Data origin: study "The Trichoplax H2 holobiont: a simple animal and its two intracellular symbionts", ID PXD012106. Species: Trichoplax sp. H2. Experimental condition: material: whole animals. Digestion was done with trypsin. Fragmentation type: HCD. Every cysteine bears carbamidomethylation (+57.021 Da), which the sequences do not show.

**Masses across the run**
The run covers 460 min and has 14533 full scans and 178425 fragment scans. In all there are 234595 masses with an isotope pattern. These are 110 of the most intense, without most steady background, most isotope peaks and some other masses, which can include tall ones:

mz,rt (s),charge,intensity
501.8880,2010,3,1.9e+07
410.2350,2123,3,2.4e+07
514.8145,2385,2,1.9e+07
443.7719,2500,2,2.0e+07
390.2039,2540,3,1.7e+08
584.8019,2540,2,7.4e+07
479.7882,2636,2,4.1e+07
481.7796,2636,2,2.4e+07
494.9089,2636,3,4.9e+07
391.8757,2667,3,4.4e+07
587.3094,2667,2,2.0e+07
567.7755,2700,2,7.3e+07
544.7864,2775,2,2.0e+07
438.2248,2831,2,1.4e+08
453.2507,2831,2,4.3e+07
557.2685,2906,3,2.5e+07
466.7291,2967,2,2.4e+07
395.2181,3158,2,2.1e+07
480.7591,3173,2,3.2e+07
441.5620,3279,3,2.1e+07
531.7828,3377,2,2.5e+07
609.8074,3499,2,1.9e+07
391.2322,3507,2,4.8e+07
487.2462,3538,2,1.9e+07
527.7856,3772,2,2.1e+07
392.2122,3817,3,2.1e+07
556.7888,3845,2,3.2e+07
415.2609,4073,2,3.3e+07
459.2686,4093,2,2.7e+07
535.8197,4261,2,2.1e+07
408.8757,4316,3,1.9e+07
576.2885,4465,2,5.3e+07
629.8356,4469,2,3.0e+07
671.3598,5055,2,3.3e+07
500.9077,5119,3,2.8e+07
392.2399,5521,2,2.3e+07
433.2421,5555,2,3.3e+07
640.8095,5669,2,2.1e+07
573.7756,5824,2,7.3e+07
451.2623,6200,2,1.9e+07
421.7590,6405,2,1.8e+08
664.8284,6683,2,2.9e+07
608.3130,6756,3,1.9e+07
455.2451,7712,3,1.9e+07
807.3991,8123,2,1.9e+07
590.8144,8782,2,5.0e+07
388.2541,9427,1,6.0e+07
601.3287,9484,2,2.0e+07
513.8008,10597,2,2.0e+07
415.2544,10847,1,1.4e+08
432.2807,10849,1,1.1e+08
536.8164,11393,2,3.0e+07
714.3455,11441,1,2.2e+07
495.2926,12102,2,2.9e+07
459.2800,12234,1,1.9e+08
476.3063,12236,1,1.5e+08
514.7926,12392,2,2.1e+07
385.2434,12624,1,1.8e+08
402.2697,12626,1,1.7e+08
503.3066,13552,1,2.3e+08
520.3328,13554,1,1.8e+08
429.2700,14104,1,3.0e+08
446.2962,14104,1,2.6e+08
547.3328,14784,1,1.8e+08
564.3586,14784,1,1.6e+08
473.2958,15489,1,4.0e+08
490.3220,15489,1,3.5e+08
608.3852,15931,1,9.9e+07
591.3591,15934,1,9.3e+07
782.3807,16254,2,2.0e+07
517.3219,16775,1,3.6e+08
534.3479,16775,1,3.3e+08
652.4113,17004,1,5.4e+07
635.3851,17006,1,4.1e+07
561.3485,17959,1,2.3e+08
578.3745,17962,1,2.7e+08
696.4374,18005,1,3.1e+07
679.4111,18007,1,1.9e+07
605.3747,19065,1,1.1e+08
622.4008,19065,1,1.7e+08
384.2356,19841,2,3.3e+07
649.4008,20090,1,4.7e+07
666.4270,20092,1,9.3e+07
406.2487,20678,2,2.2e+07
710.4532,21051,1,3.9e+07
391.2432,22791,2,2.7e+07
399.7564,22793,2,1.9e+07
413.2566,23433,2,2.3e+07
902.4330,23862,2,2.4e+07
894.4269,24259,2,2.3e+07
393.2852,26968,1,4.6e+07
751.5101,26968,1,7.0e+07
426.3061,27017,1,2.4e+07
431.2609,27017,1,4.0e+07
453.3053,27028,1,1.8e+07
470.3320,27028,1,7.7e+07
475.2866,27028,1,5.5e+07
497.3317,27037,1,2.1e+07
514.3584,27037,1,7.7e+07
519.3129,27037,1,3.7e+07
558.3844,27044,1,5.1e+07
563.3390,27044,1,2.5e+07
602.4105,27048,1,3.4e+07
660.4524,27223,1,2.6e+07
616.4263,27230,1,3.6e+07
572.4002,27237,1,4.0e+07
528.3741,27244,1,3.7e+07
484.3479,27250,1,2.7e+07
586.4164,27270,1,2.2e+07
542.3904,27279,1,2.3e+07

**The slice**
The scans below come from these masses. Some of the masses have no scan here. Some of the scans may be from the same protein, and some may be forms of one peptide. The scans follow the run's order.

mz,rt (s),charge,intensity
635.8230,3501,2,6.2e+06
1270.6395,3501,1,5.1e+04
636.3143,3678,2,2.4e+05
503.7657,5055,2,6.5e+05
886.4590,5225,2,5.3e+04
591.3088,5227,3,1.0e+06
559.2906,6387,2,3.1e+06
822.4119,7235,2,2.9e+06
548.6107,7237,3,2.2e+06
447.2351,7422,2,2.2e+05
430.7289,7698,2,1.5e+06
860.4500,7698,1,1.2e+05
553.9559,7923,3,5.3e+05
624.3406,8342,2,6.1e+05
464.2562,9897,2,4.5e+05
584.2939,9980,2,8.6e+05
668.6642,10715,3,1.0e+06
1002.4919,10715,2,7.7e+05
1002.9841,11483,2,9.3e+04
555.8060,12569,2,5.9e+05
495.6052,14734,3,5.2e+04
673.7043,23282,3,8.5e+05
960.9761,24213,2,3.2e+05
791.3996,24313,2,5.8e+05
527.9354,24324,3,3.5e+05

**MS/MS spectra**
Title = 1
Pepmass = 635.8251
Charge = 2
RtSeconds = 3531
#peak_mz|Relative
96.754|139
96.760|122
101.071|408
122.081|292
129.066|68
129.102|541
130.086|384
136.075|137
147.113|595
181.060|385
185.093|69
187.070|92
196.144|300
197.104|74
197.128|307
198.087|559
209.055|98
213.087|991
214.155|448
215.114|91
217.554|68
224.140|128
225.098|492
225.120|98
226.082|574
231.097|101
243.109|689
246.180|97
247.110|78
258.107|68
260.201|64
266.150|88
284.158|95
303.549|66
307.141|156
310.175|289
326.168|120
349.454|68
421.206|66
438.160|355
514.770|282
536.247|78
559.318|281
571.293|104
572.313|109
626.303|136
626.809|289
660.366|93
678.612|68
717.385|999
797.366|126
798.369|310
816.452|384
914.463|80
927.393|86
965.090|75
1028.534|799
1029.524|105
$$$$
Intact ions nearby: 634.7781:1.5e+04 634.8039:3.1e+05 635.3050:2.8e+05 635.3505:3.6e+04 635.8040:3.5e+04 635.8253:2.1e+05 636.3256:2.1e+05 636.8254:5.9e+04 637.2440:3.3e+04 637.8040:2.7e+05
Fragment annotation: 101.07: a(1), 129.07: int(GA), 129.10: y(1)-H2O, 130.09: y(1)-NH3, 147.11: y(1), 185.09: int(PD-CO), 213.09: int(PD), 215.11: a(2), 225.10: b(2)-H2O, 226.08: b(2)-NH3, 243.11: b(2), 246.18: y(2), 438.16: b(4)-NH3, 514.77: y(11)(2+), 536.25: b(5)-H2O, 559.32: y(6), 626.81: precursor-H2O(2+), 660.37: y(7), 717.39: y(8), 816.45: y(9), 914.46: y(10)-NH3, 1028.53: y(11)
Peptide candidates:
1. QNPDVGTGANAVK (near certain)
Protein: Aminopeptidase (TRIADDRAFT_20166, B3RHX4, Trichoplax adhaerens)

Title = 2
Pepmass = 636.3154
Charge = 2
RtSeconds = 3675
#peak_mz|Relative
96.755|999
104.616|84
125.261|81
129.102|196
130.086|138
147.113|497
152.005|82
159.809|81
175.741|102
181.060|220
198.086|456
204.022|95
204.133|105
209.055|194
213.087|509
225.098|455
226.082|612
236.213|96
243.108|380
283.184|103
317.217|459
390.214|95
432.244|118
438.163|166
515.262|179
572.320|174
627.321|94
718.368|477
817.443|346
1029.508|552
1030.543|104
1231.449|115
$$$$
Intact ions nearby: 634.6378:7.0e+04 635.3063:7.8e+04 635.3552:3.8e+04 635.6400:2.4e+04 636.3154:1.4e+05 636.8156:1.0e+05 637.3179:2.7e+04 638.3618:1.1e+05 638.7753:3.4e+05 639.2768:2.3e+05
Against scan 1, the neutral mass is about 0.98 Da heavier. Shared peaks include scan 1's b(2) and y(1). Shifted by that mass, divided by the ion's charge: that scan's y(8) to 718.37, y(9) to 817.44, y(11) to 1029.51, y(11)(2+) to 515.26.
Fragment annotation: 129.10: y(1)-H2O, 130.09: y(1)-NH3, 147.11: y(1), 213.09: int(PD), 225.10: b(2)-H2O, 226.08: b(2)-NH3, 243.11: b(2), 317.22: y(3), 432.24: y(4), 438.16: b(4)-NH3, 515.26: y(11)(2+), 718.37: y(8), 817.44: y(9), 1029.51: y(11)
Peptide candidates:
1. QNPDVGTGAN[+0.9840]AVK (near certain)
Protein: Aminopeptidase (TRIADDRAFT_20166, B3RHX4, Trichoplax adhaerens)

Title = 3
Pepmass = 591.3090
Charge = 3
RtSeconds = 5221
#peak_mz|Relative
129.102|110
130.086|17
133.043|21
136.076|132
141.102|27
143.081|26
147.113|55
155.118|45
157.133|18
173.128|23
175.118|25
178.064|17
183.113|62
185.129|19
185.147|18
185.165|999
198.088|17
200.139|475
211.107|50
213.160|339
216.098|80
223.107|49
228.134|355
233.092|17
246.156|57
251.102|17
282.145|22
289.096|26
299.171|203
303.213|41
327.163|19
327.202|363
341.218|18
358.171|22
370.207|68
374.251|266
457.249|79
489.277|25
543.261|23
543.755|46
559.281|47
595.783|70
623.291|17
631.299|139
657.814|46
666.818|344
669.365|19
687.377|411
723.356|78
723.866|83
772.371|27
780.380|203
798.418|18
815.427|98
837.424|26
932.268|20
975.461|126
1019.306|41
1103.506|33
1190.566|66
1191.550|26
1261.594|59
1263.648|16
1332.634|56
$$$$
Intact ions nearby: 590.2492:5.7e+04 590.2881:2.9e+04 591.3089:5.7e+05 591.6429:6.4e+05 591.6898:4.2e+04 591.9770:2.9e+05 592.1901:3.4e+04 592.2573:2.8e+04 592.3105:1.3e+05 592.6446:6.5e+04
Fragment annotation: 129.10: y(1)-H2O, 130.09: y(1)-NH3, 133.04: immonium C(cam), 143.08: int(AA), 147.11: y(1), 157.13: int(IA-CO), 185.13: int(IA), 185.17: a(2), 198.09: int(SQ-H2O), 200.14: int(IN-CO), 213.16: b(2), 216.10: int(SQ), 228.13: int(IN), 289.10: int(QC), 299.17: int(NIA), 303.21: y(2), 327.16: int(QPT), 327.20: b(3), 341.22: int(INI), 358.17: int(AASQ), 370.21: int(NIAA), 374.25: y(3), 489.28: y(4), 543.26: y(9)-H2O(2+), 543.76: y(9)-NH3(2+), 595.78: y(10)(2+), 631.30: y(11)(2+), 657.81: y(12)-H2O(2+), 666.82: y(12)(2+), 669.37: y(6)-H2O, 687.38: y(6), 723.36: y(13)(2+), 780.38: y(14)(2+), 975.46: y(8), 1190.57: y(10), 1261.59: y(11), 1332.63: y(12)
Peptide candidates:
1. VINIAASQCQPTDARK (near certain)
Protein: Aminopeptidase (TRIADDRAFT_20166, B3RHX4, Trichoplax adhaerens)

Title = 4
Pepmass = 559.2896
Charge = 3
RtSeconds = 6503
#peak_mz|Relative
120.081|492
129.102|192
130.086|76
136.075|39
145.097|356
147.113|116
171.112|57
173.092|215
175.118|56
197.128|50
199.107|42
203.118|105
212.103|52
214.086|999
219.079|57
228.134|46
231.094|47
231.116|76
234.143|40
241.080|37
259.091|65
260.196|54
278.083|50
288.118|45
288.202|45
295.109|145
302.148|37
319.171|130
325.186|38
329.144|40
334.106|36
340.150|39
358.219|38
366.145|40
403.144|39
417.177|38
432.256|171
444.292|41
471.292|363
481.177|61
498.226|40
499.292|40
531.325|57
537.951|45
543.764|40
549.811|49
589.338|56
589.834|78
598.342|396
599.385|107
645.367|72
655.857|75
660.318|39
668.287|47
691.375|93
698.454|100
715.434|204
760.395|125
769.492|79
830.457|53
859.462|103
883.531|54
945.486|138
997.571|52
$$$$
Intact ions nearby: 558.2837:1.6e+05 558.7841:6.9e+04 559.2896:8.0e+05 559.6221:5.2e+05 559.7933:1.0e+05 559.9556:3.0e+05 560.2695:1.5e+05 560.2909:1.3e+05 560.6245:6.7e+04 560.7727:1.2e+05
Fragment annotation: 120.08: immonium F, 129.10: y(1)-H2O, 130.09: y(1)-NH3, 147.11: y(1), 260.20: y(2), 295.11: b(2), 302.15: b(3)-CH4SO, 325.19: int(PNL), 334.11: int(M[+15.9949]AD), 366.15: b(3), 417.18: b(4)-CH4SO, 471.29: y(4), 481.18: b(4), 498.23: int(PTNNA), 499.29: y(9)(2+), 537.95: precursor-CH4SO(3+), 549.81: y(10)(2+), 589.34: y(11)-H2O(2+), 589.83: y(11)-NH3(2+), 598.34: y(11)(2+), 599.39: y(5), 655.86: y(12)(2+), 691.38: y(13)(2+), 698.45: y(6), 769.49: y(7), 883.53: y(8), 997.57: y(9)
Peptide candidates:
1. FM[+15.9949]ADPTNNAVKPNLK (near certain)
Protein: Aminopeptidase (TRIADDRAFT_20166, B3RHX4, Trichoplax adhaerens)

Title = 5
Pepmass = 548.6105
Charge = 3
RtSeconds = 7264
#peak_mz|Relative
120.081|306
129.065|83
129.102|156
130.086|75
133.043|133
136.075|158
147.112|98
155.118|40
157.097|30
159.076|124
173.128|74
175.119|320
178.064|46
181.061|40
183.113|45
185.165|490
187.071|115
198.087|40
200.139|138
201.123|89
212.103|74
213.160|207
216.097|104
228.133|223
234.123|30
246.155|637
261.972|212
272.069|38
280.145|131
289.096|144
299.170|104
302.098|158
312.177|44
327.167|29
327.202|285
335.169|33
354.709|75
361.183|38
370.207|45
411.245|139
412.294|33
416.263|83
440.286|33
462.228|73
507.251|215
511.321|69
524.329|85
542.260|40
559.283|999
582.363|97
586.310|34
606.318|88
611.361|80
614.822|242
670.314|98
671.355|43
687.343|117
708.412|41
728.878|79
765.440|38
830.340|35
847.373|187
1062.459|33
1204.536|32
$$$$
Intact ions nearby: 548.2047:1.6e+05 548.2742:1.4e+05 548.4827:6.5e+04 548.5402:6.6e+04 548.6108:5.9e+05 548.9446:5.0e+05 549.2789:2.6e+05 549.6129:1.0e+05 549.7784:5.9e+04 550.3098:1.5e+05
Relative to scan 3, this peptide measures about 128.10 Da lighter. Shared peaks include that scan's b(2) and b(3). Moved by the same mass: that scan's y(2) to 175.12 (y(1) here), y(3) to 246.16 (y(2) here), y(4) to 361.18 (y(3) here), y(6) to 559.28 (y(5) here), y(8) to 847.37 (y(7) here).
Fragment annotation: 133.04: immonium C(cam), 159.08: int(AS), 175.12: y(1), 185.17: a(2), 187.07: int(DA), 198.09: int(SQ-H2O), 200.14: int(IN-CO), 213.16: b(2), 216.10: int(SQ), 228.13: int(IN), 246.16: y(2), 280.15: y(5)(2+), 289.10: int(QC), 299.17: int(NIA), 327.17: int(QPT), 327.20: b(3), 335.17: y(6)-H2O(2+), 361.18: y(3), 370.21: int(NIAA), 412.29: a(4), 440.29: b(4), 462.23: y(4), 511.32: b(5), 542.26: y(5)-NH3, 559.28: y(5), 582.36: b(6), 670.31: y(6)-NH3, 687.34: y(6), 830.34: y(7)-NH3, 847.37: y(7), 1062.46: y(9), 1204.54: y(11)
Peptide candidates:
1. VINIAASQCQPTDAR (near certain)
Protein: Aminopeptidase (TRIADDRAFT_20166, B3RHX4, Trichoplax adhaerens)

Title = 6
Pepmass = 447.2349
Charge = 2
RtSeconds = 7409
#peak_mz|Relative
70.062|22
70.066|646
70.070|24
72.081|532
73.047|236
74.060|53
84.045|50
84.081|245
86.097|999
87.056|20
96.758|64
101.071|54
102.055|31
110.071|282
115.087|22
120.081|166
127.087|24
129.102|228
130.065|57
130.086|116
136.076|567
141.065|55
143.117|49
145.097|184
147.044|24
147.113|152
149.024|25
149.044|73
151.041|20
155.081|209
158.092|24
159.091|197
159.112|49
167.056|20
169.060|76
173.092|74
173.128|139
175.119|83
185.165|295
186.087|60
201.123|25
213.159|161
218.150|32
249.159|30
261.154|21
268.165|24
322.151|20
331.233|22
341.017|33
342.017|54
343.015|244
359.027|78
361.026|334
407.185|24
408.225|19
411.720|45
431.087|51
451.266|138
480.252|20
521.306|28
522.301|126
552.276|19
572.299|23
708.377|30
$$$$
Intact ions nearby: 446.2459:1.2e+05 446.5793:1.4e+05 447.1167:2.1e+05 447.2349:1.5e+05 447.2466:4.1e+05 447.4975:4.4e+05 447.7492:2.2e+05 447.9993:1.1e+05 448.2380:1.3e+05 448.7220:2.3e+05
Fragment annotation: 86.10: immonium L/I, 87.06: immonium N, 136.08: immonium Y, 158.09: a(2), 159.09: immonium W, 169.06: b(2)-NH3, 175.12: y(1), 186.09: b(2), 411.72: y(6)(2+), 451.27: y(3), 522.30: y(4), 708.38: y(5)
Peptide candidates:
1. ANWAYIR (near certain)
Protein: Aminopeptidase (TRIADDRAFT_20166, B3RHX4, Trichoplax adhaerens)

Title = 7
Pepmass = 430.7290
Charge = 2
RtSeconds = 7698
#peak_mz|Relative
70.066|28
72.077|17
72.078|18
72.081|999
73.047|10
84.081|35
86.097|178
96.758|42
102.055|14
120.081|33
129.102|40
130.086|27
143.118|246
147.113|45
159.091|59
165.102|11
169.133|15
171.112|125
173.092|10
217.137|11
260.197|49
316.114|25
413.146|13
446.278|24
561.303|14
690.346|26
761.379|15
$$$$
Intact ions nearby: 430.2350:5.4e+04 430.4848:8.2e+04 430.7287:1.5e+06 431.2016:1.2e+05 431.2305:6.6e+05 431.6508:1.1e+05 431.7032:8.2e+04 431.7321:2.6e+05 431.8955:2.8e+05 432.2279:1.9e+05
Fragment annotation: 72.08: immonium V, 84.08: immonium K-NH3, 86.10: immonium L/I, 102.06: immonium E, 129.10: y(1)-H2O, 130.09: y(1)-NH3, 143.12: a(2), 147.11: y(1), 159.09: immonium W, 171.11: b(2), 260.20: y(2), 316.11: int(AED), 446.28: y(3), 561.30: y(4), 690.35: y(5), 761.38: y(6)
Peptide candidates:
1. VAEDWLK (near certain)
Protein: Aminopeptidase (TRIADDRAFT_20166, B3RHX4, Trichoplax adhaerens)

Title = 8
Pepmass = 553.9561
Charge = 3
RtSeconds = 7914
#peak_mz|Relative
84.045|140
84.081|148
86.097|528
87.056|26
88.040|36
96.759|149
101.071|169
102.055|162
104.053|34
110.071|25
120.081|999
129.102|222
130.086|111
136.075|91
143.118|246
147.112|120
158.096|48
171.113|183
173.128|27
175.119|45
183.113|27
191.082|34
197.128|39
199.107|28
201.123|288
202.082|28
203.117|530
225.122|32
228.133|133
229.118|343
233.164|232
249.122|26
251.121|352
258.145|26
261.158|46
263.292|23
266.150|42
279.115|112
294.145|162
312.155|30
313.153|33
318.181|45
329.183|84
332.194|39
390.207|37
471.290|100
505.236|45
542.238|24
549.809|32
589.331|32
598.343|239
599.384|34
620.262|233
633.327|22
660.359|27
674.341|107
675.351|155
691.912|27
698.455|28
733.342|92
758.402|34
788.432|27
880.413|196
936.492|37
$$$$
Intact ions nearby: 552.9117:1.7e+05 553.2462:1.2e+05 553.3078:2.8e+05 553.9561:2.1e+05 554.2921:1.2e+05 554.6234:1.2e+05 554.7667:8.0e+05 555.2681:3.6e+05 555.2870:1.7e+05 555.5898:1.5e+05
Compared with scan 4, the neutral mass is about 16.00 Da lighter. Shared peaks include scan 4's y(1), y(4), y(5), y(6), y(10)(2+) and y(11)(2+). Shifted by that mass: scan 4's b(2) to 279.12.
Fragment annotation: 84.08: immonium K-NH3, 86.10: immonium L/I, 87.06: immonium N, 88.04: immonium D, 104.05: immonium M, 120.08: immonium F, 129.10: y(1)-H2O, 130.09: y(1)-NH3, 147.11: y(1), 251.12: a(2), 279.12: b(2), 471.29: y(4), 549.81: y(10)(2+), 589.33: y(11)-H2O(2+), 598.34: y(11)(2+), 599.38: y(5), 698.46: y(6)
Peptide candidates:
1. FMADPTNNAVKPNLK (near certain)
Protein: Aminopeptidase (TRIADDRAFT_20166, B3RHX4, Trichoplax adhaerens)

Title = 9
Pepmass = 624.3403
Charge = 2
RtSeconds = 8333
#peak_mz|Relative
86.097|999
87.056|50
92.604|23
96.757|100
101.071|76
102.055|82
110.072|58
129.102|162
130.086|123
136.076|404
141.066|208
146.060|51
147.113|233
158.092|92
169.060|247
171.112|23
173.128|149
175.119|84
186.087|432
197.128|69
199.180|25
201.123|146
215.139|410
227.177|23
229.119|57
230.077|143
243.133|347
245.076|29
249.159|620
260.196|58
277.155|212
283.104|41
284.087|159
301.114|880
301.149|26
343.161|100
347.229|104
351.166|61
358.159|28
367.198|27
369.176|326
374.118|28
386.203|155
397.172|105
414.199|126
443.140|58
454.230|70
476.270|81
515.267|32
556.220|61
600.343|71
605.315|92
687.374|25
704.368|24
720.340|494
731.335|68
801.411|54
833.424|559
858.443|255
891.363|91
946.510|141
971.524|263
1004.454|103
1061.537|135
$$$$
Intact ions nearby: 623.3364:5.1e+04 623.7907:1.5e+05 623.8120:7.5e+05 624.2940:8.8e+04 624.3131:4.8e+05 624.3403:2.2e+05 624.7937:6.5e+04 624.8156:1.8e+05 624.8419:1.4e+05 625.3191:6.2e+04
Fragment annotation: 86.10: immonium L/I, 87.06: immonium N, 136.08: immonium Y, 158.09: y(1)-NH3, 175.12: y(1), 249.16: a(2), 277.16: b(2), 600.34: y(5), 687.37: y(6), 801.41: y(7), 858.44: y(8), 971.52: y(9)
Peptide candidates:
1. YILGNSPNTIR (near certain)
Protein: Aminopeptidase (TRIADDRAFT_20166, B3RHX4, Trichoplax adhaerens)
Looks chimeric with: ANDLIDEESIK [z=2] - 147.11: y(1), 186.09: b(2), 260.20: y(2), 301.11: b(3), 347.23: y(3), 414.20: b(4), 476.27: y(4), 605.32: y(5), 720.34: y(6), 833.42: y(7), 946.51: y(8), 1061.54: y(9)

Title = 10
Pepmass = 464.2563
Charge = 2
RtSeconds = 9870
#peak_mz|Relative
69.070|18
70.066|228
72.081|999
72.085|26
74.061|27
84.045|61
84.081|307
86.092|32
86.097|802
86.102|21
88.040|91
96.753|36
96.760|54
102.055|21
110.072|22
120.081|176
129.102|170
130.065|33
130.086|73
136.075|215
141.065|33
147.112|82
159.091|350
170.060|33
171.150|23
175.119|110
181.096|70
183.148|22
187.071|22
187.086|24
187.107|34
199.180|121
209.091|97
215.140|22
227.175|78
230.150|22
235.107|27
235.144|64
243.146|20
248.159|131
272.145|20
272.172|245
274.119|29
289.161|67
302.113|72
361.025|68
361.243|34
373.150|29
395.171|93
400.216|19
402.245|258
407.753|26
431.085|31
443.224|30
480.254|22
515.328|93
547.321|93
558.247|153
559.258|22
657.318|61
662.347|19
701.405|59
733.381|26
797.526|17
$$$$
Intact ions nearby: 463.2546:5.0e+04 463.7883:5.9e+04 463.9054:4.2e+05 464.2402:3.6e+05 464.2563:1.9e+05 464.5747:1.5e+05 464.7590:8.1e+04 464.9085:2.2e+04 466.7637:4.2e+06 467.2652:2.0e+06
Fragment annotation: 70.07: immonium P, 84.05: immonium E-H2O, 86.10: immonium L/I, 102.06: a(1), 159.09: immonium W, 175.12: y(1), 209.09: b(2)-H2O, 289.16: y(2), 395.17: b(3)-H2O, 402.25: y(3), 515.33: y(4), 701.41: y(5)
Peptide candidates:
1. EPWILNR (very likely)
Protein: Aminopeptidase (TRIADDRAFT_20166, B3RHX4, Trichoplax adhaerens)

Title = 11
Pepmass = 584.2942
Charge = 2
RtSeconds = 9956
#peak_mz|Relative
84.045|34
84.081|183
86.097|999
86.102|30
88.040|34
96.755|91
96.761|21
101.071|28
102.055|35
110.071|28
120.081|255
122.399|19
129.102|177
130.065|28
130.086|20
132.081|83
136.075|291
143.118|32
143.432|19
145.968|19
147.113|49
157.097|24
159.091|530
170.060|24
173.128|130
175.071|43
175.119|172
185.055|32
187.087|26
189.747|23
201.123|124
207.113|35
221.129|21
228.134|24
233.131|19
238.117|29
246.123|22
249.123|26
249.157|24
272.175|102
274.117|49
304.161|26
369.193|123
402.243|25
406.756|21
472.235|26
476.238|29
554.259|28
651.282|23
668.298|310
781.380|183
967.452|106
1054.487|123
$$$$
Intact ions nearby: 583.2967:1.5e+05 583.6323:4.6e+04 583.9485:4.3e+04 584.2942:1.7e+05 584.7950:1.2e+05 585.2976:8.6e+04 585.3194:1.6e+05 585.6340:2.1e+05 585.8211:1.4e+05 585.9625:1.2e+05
Fragment annotation: 84.05: immonium E-H2O, 86.10: immonium L/I, 102.06: immonium E, 136.08: immonium Y, 159.09: immonium W, 173.13: a(2), 175.12: y(1), 201.12: b(2), 228.13: int(IN), 246.12: int(SW-CO), 274.12: int(SW), 304.16: y(2), 369.19: b(3)-H2O, 554.26: y(4), 651.28: y(5)-NH3, 668.30: y(5), 781.38: y(6), 967.45: y(7), 1054.49: y(8)
Peptide candidates:
1. ISWINSYER (near certain)
Protein: Aminopeptidase (TRIADDRAFT_20166, B3RHX4, Trichoplax adhaerens)

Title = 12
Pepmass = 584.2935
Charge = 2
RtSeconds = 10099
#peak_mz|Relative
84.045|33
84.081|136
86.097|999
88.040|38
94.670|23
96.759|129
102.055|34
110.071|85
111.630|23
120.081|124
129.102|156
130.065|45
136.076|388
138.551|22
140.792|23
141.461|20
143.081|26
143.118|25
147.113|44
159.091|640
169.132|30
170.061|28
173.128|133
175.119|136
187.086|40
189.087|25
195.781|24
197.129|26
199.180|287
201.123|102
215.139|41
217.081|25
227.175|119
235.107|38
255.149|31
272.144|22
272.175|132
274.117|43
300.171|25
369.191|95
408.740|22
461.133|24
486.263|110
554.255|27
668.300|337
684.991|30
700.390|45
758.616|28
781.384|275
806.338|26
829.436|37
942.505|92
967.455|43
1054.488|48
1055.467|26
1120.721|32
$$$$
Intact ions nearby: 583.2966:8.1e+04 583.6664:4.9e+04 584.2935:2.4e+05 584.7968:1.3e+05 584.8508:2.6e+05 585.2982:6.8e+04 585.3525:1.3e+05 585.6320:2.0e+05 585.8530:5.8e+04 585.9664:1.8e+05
The same precursor as scan 11, but 2 min later. The peaks in common include scan 11's b(2), y(1), y(4), y(5), y(6), y(7) and y(8).
Fragment annotation: 84.05: immonium E-H2O, 86.10: immonium L/I, 102.06: immonium E, 136.08: immonium Y, 159.09: immonium W, 173.13: a(2), 175.12: y(1), 201.12: b(2), 272.18: int(WI-CO), 274.12: int(SW), 300.17: int(WI), 369.19: b(3)-H2O, 554.26: y(4), 668.30: y(5), 781.38: y(6), 967.46: y(7), 1054.49: y(8)
Peptide candidates:
1. ISWINSYER (near certain)
Protein: Aminopeptidase (TRIADDRAFT_20166, B3RHX4, Trichoplax adhaerens)

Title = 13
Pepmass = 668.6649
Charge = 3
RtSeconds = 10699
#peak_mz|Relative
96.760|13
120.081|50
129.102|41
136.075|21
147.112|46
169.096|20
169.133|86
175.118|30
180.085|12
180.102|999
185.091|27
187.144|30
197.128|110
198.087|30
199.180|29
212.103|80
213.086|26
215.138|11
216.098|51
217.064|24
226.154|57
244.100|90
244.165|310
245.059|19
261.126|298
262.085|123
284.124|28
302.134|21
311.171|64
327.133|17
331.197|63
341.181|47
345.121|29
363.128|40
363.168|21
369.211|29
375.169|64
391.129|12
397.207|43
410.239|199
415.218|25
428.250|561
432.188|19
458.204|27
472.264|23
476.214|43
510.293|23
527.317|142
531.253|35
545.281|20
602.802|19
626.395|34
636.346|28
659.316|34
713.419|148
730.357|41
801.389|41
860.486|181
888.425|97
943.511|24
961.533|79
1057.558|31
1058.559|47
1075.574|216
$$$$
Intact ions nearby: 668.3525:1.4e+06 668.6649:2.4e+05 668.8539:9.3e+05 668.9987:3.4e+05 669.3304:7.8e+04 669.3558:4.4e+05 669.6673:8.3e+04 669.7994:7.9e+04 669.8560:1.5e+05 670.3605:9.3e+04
Fragment annotation: 136.08: immonium Y, 175.12: y(1), 213.09: b(2)-H2O, 284.12: b(3)-H2O, 302.13: b(3), 397.21: b(4)-H2O, 415.22: b(4), 510.29: b(5)-H2O, 545.28: y(4), 659.32: y(5), 730.36: y(6), 801.39: y(7), 888.43: y(8)
Peptide candidates:
1. ETALLYDPNVSAANNQQR (very likely)
Protein: Aminopeptidase (TRIADDRAFT_20166, B3RHX4, Trichoplax adhaerens)
Looks chimeric with: IM[+15.9949]NTFSVVPSPK [z=2] - 147.11: y(1), 244.17: y(2), 261.13: b(2), 331.20: y(3), 375.17: b(3), 428.25: y(4), 476.21: b(4), 527.32: y(5), 713.42: y(7), 860.49: y(8), 961.53: y(9), 1075.57: y(10)

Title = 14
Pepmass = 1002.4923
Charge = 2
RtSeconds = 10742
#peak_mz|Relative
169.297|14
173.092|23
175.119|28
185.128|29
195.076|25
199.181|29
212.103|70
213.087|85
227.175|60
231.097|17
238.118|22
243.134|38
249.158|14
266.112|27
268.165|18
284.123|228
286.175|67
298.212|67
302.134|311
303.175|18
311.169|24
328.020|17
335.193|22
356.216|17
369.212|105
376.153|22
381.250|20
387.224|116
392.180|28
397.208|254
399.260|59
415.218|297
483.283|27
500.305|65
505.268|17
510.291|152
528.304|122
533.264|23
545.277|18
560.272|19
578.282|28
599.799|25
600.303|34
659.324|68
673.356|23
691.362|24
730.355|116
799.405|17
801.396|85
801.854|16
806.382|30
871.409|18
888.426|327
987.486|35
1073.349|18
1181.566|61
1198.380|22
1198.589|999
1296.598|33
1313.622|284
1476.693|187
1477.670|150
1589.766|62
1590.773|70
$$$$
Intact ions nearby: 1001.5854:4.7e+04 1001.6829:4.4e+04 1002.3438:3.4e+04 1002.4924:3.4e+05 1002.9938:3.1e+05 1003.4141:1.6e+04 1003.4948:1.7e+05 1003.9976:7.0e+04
Same neutral mass as scan 13, at another charge. Recurring here: scan 13's b(3), b(4), y(1), y(4), y(5), y(6), y(7) and y(8).
Fragment annotation: 173.09: int(TA), 175.12: y(1), 185.13: int(AL), 199.18: int(LL-CO), 212.10: int(PN), 213.09: b(2)-H2O, 227.18: int(LL), 231.10: b(2), 268.17: int(TAL-H2O), 284.12: b(3)-H2O, 286.18: int(TAL), 298.21: int(ALL), 302.13: b(3), 303.18: y(2), 311.17: int(PNV), 376.15: int(YDP), 387.22: a(4), 392.18: int(LYD), 397.21: b(4)-H2O, 399.26: int(TALL), 415.22: b(4), 500.31: a(5), 505.27: int(LLYD), 510.29: b(5)-H2O, 528.30: b(5), 545.28: y(4), 599.80: y(11)(2+), 600.30: y(11)(2+)+i, 659.32: y(5), 673.36: b(6)-H2O, 691.36: b(6), 730.36: y(6), 801.40: y(7), 806.38: b(7), 871.41: y(8)-NH3, 888.43: y(8), 987.49: y(9), 1181.57: y(11)-NH3, 1198.59: y(11), 1296.60: y(12)-NH3, 1313.62: y(12), 1476.69: y(13), 1589.77: y(14), 1590.77: y(14)+i
Peptide candidates:
1. ETALLYDPNVSAANNQQR (near certain)
Protein: Aminopeptidase (TRIADDRAFT_20166, B3RHX4, Trichoplax adhaerens)

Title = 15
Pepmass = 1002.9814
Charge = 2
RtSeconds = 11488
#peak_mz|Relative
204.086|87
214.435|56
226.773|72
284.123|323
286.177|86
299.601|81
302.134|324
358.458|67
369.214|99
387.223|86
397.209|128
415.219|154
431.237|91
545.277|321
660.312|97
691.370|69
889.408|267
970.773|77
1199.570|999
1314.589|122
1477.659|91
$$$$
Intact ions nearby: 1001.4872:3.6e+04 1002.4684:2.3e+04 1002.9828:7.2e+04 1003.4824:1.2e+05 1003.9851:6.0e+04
Against scan 13, this peptide measures about 0.98 Da heavier. Shared peaks include that scan's b(3), b(4) and y(4). Moved by the same mass: scan 13's y(8) to 889.41.
Fragment annotation: 284.12: b(3)-H2O, 286.18: int(TAL), 302.13: b(3), 387.22: a(4), 397.21: b(4)-H2O, 415.22: b(4), 431.24: y(3), 545.28: y(4), 660.31: y(5), 691.37: b(6), 889.41: y(8), 1199.57: y(11), 1314.59: y(12), 1477.66: y(13)
Peptide candidates:
1. ETALLYDPNVSAAN[+0.9840]NQQR (very likely)
2. ETALLYDPNVSAANN[+0.9840]QQR (long shot)
The fragments leave the site open.
Protein: Aminopeptidase (TRIADDRAFT_20166, B3RHX4, Trichoplax adhaerens)

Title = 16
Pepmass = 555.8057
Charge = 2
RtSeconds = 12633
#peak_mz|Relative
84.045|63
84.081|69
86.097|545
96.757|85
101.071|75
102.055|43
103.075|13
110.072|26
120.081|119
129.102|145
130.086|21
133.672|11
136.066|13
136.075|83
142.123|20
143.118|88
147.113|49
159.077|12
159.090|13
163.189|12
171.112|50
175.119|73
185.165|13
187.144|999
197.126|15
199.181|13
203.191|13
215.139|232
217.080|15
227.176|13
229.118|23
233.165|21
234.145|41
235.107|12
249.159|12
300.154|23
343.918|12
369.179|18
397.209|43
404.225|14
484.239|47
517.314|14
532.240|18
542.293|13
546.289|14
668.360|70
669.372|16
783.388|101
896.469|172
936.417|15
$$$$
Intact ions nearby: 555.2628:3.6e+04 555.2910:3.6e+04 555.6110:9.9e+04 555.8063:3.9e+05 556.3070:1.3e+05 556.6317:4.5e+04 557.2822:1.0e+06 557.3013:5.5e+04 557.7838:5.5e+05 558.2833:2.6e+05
Fragment annotation: 84.08: immonium K-NH3, 86.10: immonium L/I, 129.10: y(1)-H2O, 130.09: y(1)-NH3, 136.08: immonium Y, 147.11: y(1), 187.14: a(2), 197.13: b(2)-H2O, 199.18: int(IL-CO), 215.14: b(2), 227.18: int(IL), 229.12: int(LD), 234.15: y(2), 300.15: int(LDA), 397.21: y(3), 484.24: y(4), 668.36: y(6), 783.39: y(7), 896.47: y(8)
Peptide candidates:
1. TILDALSYSK (near certain)
Protein: Aminopeptidase (TRIADDRAFT_20166, B3RHX4, Trichoplax adhaerens)

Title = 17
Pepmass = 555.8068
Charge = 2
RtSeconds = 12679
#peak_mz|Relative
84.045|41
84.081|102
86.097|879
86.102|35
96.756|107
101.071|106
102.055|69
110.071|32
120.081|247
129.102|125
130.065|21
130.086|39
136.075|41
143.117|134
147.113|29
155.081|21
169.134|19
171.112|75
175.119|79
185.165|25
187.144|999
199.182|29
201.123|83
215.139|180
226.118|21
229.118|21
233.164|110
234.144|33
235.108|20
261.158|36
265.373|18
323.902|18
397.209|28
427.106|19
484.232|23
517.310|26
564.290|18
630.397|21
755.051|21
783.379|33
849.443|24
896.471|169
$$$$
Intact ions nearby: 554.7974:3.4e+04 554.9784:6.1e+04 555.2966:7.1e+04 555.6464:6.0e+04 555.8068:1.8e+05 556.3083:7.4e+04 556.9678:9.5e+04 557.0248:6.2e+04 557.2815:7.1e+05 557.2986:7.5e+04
The same precursor as scan 16. The peaks in common include that scan's b(2), y(1), y(2), y(3), y(7) and y(8).
Fragment annotation: 84.08: immonium K-NH3, 86.10: immonium L/I, 129.10: y(1)-H2O, 130.09: y(1)-NH3, 136.08: immonium Y, 147.11: y(1), 187.14: a(2), 201.12: int(LS), 215.14: b(2), 229.12: int(LD), 234.14: y(2), 397.21: y(3), 783.38: y(7), 896.47: y(8)
Peptide candidates:
1. TILDALSYSK (near certain)
Protein: Aminopeptidase (TRIADDRAFT_20166, B3RHX4, Trichoplax adhaerens)

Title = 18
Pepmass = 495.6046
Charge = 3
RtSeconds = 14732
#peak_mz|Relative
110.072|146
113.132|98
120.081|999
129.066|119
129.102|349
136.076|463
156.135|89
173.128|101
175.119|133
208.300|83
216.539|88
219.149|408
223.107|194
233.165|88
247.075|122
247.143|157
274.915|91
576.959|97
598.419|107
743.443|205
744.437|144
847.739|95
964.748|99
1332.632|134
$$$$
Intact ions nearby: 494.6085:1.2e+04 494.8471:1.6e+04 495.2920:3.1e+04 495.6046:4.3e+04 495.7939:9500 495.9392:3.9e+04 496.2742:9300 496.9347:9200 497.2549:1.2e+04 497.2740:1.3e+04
Fragment annotation: no ion series assigned
Peptide candidates: no peptide assigned

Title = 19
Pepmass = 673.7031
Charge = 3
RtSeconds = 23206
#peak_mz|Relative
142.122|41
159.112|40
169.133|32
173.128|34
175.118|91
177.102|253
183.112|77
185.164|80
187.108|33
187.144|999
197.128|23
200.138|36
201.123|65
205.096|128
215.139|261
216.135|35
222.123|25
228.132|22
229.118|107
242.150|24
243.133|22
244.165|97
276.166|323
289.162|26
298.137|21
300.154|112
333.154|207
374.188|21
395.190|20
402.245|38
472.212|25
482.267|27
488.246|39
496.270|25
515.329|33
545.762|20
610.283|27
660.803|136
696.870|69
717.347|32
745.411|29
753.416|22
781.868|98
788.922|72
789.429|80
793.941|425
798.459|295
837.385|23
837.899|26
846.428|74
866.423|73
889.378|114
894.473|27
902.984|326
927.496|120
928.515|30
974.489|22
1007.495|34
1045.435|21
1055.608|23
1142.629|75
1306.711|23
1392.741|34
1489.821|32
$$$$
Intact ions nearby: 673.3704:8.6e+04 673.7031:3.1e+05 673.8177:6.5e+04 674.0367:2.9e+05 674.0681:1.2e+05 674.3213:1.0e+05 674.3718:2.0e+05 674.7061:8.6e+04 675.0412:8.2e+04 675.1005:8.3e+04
Relative to scan 17, the neutral mass is about 908.49 Da heavier. Shared peaks include that scan's b(2). Shifted by that mass: that scan's y(1) to 1055.61 (y(8) here), y(2) to 1142.63 (y(9) here).
Fragment annotation: 173.13: int(LS-CO), 175.12: y(1), 183.11: int(LS-H2O), 187.14: a(2), 197.13: b(2)-H2O, 200.14: int(LN-CO), 201.12: int(LS), 215.14: b(2), 216.14: int(SK), 228.13: int(LN), 229.12: int(LD), 289.16: y(2), 300.15: int(LDA), 402.25: y(3), 496.27: b(5)-H2O, 515.33: y(4), 696.87: y(11)(2+), 753.42: y(12)(2+), 788.92: y(13)(2+), 789.43: y(13)(2+)+i, 798.46: y(6), 846.43: y(14)(2+), 894.47: y(15)-NH3(2+), 902.98: y(15)(2+), 927.50: y(7), 1055.61: y(8), 1142.63: y(9), 1392.74: y(11)
Peptide candidates:
1. TILDALSYSKEPWILNR (near certain)
Protein: Aminopeptidase (TRIADDRAFT_20166, B3RHX4, Trichoplax adhaerens)

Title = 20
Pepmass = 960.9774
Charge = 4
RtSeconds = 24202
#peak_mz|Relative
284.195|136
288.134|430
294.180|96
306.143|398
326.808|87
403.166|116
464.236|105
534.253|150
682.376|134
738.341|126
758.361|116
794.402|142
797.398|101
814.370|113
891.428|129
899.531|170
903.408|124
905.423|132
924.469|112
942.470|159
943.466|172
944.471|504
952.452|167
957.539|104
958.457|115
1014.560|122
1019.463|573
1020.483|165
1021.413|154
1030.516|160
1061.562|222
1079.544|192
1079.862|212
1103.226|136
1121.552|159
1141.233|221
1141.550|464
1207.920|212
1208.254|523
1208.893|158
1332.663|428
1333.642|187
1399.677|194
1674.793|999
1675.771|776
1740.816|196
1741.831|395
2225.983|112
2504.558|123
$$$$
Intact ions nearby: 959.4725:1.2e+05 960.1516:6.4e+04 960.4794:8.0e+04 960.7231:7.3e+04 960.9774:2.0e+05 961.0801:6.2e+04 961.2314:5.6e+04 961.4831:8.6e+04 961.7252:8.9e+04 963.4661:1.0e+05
Fragment annotation: 288.13: b(3)-H2O, 306.14: b(3), 464.24: y(8)-NH3(2+), 534.25: b(5), 682.38: y(6), 797.40: y(7), 944.47: y(8), 1141.23: y(30)(3+), 1207.92: y(32)(3+), 1208.25: b(32)(3+), 1332.66: y(23)(2+), 1740.82: y(15), 1741.83: y(15)+i
Peptide candidates:
1. AFSLDAFVTSHPVQVTVYHPDEINEVFDTISYAK via the M+1 peak (very likely)
Protein: Aminopeptidase (TRIADDRAFT_20166, B3RHX4, Trichoplax adhaerens)

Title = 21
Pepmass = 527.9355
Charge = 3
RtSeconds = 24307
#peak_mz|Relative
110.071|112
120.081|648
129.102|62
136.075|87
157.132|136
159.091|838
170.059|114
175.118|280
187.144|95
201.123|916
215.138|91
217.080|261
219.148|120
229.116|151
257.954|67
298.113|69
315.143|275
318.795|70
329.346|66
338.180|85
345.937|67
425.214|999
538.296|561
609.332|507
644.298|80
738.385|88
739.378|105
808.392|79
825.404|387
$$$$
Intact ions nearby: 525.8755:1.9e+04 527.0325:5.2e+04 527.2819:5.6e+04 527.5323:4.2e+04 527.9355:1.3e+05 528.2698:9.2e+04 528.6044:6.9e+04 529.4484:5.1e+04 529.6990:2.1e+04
Fragment annotation: 136.08: immonium Y, 159.09: immonium W, 175.12: y(1), 187.14: int(TL-CO), 201.12: a(2), 215.14: int(TL), 217.08: int(SE), 229.12: b(2), 315.14: int(WQ), 338.18: y(2), 425.21: y(3), 538.30: y(4), 609.33: y(5), 644.30: b(5), 738.39: y(6), 739.38: b(6)-H2O, 808.39: y(7)-NH3, 825.40: y(7)
Peptide candidates:
1. DLWQTLSEAISYR (near certain)
Protein: Aminopeptidase (TRIADDRAFT_20166, B3RHX4, Trichoplax adhaerens)

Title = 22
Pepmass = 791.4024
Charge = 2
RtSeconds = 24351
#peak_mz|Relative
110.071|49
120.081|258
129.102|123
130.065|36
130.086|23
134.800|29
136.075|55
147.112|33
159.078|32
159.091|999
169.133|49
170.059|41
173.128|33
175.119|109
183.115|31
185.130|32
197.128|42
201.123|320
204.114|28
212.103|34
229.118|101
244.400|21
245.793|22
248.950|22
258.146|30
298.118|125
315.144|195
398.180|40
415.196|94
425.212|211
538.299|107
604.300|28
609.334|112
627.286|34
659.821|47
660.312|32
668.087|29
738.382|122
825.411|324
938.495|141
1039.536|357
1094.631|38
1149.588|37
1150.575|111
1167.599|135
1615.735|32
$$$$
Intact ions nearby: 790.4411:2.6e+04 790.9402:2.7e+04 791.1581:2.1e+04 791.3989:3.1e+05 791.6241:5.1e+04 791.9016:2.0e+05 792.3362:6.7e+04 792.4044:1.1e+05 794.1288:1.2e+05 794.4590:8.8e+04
Same neutral mass as scan 21, at another charge. Recurring here: that scan's b(2), y(1), y(3), y(4), y(5), y(6) and y(7).
Fragment annotation: 136.08: immonium Y, 159.09: immonium W, 175.12: y(1), 201.12: a(2), 229.12: b(2), 315.14: int(WQ), 415.20: b(3), 425.21: y(3), 538.30: y(4), 609.33: y(5), 627.29: b(5)-NH3, 738.38: y(6), 825.41: y(7), 938.50: y(8), 1039.54: y(9), 1149.59: y(10)-H2O, 1150.58: y(10)-NH3, 1167.60: y(10)
Peptide candidates:
1. DLWQTLSEAISYR (near certain)
Protein: Aminopeptidase (TRIADDRAFT_20166, B3RHX4, Trichoplax adhaerens)

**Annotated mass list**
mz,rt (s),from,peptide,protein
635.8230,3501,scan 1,QNPDVGTGANAVK,Aminopeptidase (B3RHX4)
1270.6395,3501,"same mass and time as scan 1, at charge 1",QNPDVGTGANAVK,Aminopeptidase (B3RHX4)
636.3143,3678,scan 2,QNPDVGTGAN[+0.9840]AVK,Aminopeptidase (B3RHX4)
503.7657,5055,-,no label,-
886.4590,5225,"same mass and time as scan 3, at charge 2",VINIAASQCQPTDARK,Aminopeptidase (B3RHX4)
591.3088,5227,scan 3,VINIAASQCQPTDARK,Aminopeptidase (B3RHX4)
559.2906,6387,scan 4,FM[+15.9949]ADPTNNAVKPNLK,Aminopeptidase (B3RHX4)
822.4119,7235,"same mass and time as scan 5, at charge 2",VINIAASQCQPTDAR,Aminopeptidase (B3RHX4)
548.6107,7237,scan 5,VINIAASQCQPTDAR,Aminopeptidase (B3RHX4)
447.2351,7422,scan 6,ANWAYIR,Aminopeptidase (B3RHX4)
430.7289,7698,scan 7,VAEDWLK,Aminopeptidase (B3RHX4)
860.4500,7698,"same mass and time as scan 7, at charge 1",VAEDWLK,Aminopeptidase (B3RHX4)
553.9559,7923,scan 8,FMADPTNNAVKPNLK,Aminopeptidase (B3RHX4)
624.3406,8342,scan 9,YILGNSPNTIR,Aminopeptidase (B3RHX4)
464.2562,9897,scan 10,EPWILNR,Aminopeptidase (B3RHX4)
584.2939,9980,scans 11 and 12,ISWINSYER,Aminopeptidase (B3RHX4)
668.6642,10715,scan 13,ETALLYDPNVSAANNQQR,Aminopeptidase (B3RHX4)
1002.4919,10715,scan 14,ETALLYDPNVSAANNQQR,Aminopeptidase (B3RHX4)
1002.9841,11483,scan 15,ETALLYDPNVSAAN[+0.9840]NQQR (site uncertain),Aminopeptidase (B3RHX4)
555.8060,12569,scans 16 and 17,TILDALSYSK,Aminopeptidase (B3RHX4)
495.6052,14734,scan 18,no label,-
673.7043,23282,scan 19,TILDALSYSKEPWILNR,Aminopeptidase (B3RHX4)
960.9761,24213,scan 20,AFSLDAFVTSHPVQVTVYHPDEINEVFDTISYAK via the M+1 peak,Aminopeptidase (B3RHX4)
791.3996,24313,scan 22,DLWQTLSEAISYR,Aminopeptidase (B3RHX4)
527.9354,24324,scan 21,DLWQTLSEAISYR,Aminopeptidase (B3RHX4)

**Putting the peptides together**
- Scans 1, 2, 3, 4, 5, 6, 7, 8, 9, 10, 11, 12, 13, 14, 15, 16, 17, 19, 20, 21 and 22: 14 peptides of Aminopeptidase (TRIADDRAFT_20166, B3RHX4, Trichoplax adhaerens). These scans cover residues 155-170, 313-330, 392-425, 462-474, 541-551, 709-723, 757-773, 812-818, 853-865 and 875-890 of its 893 residues.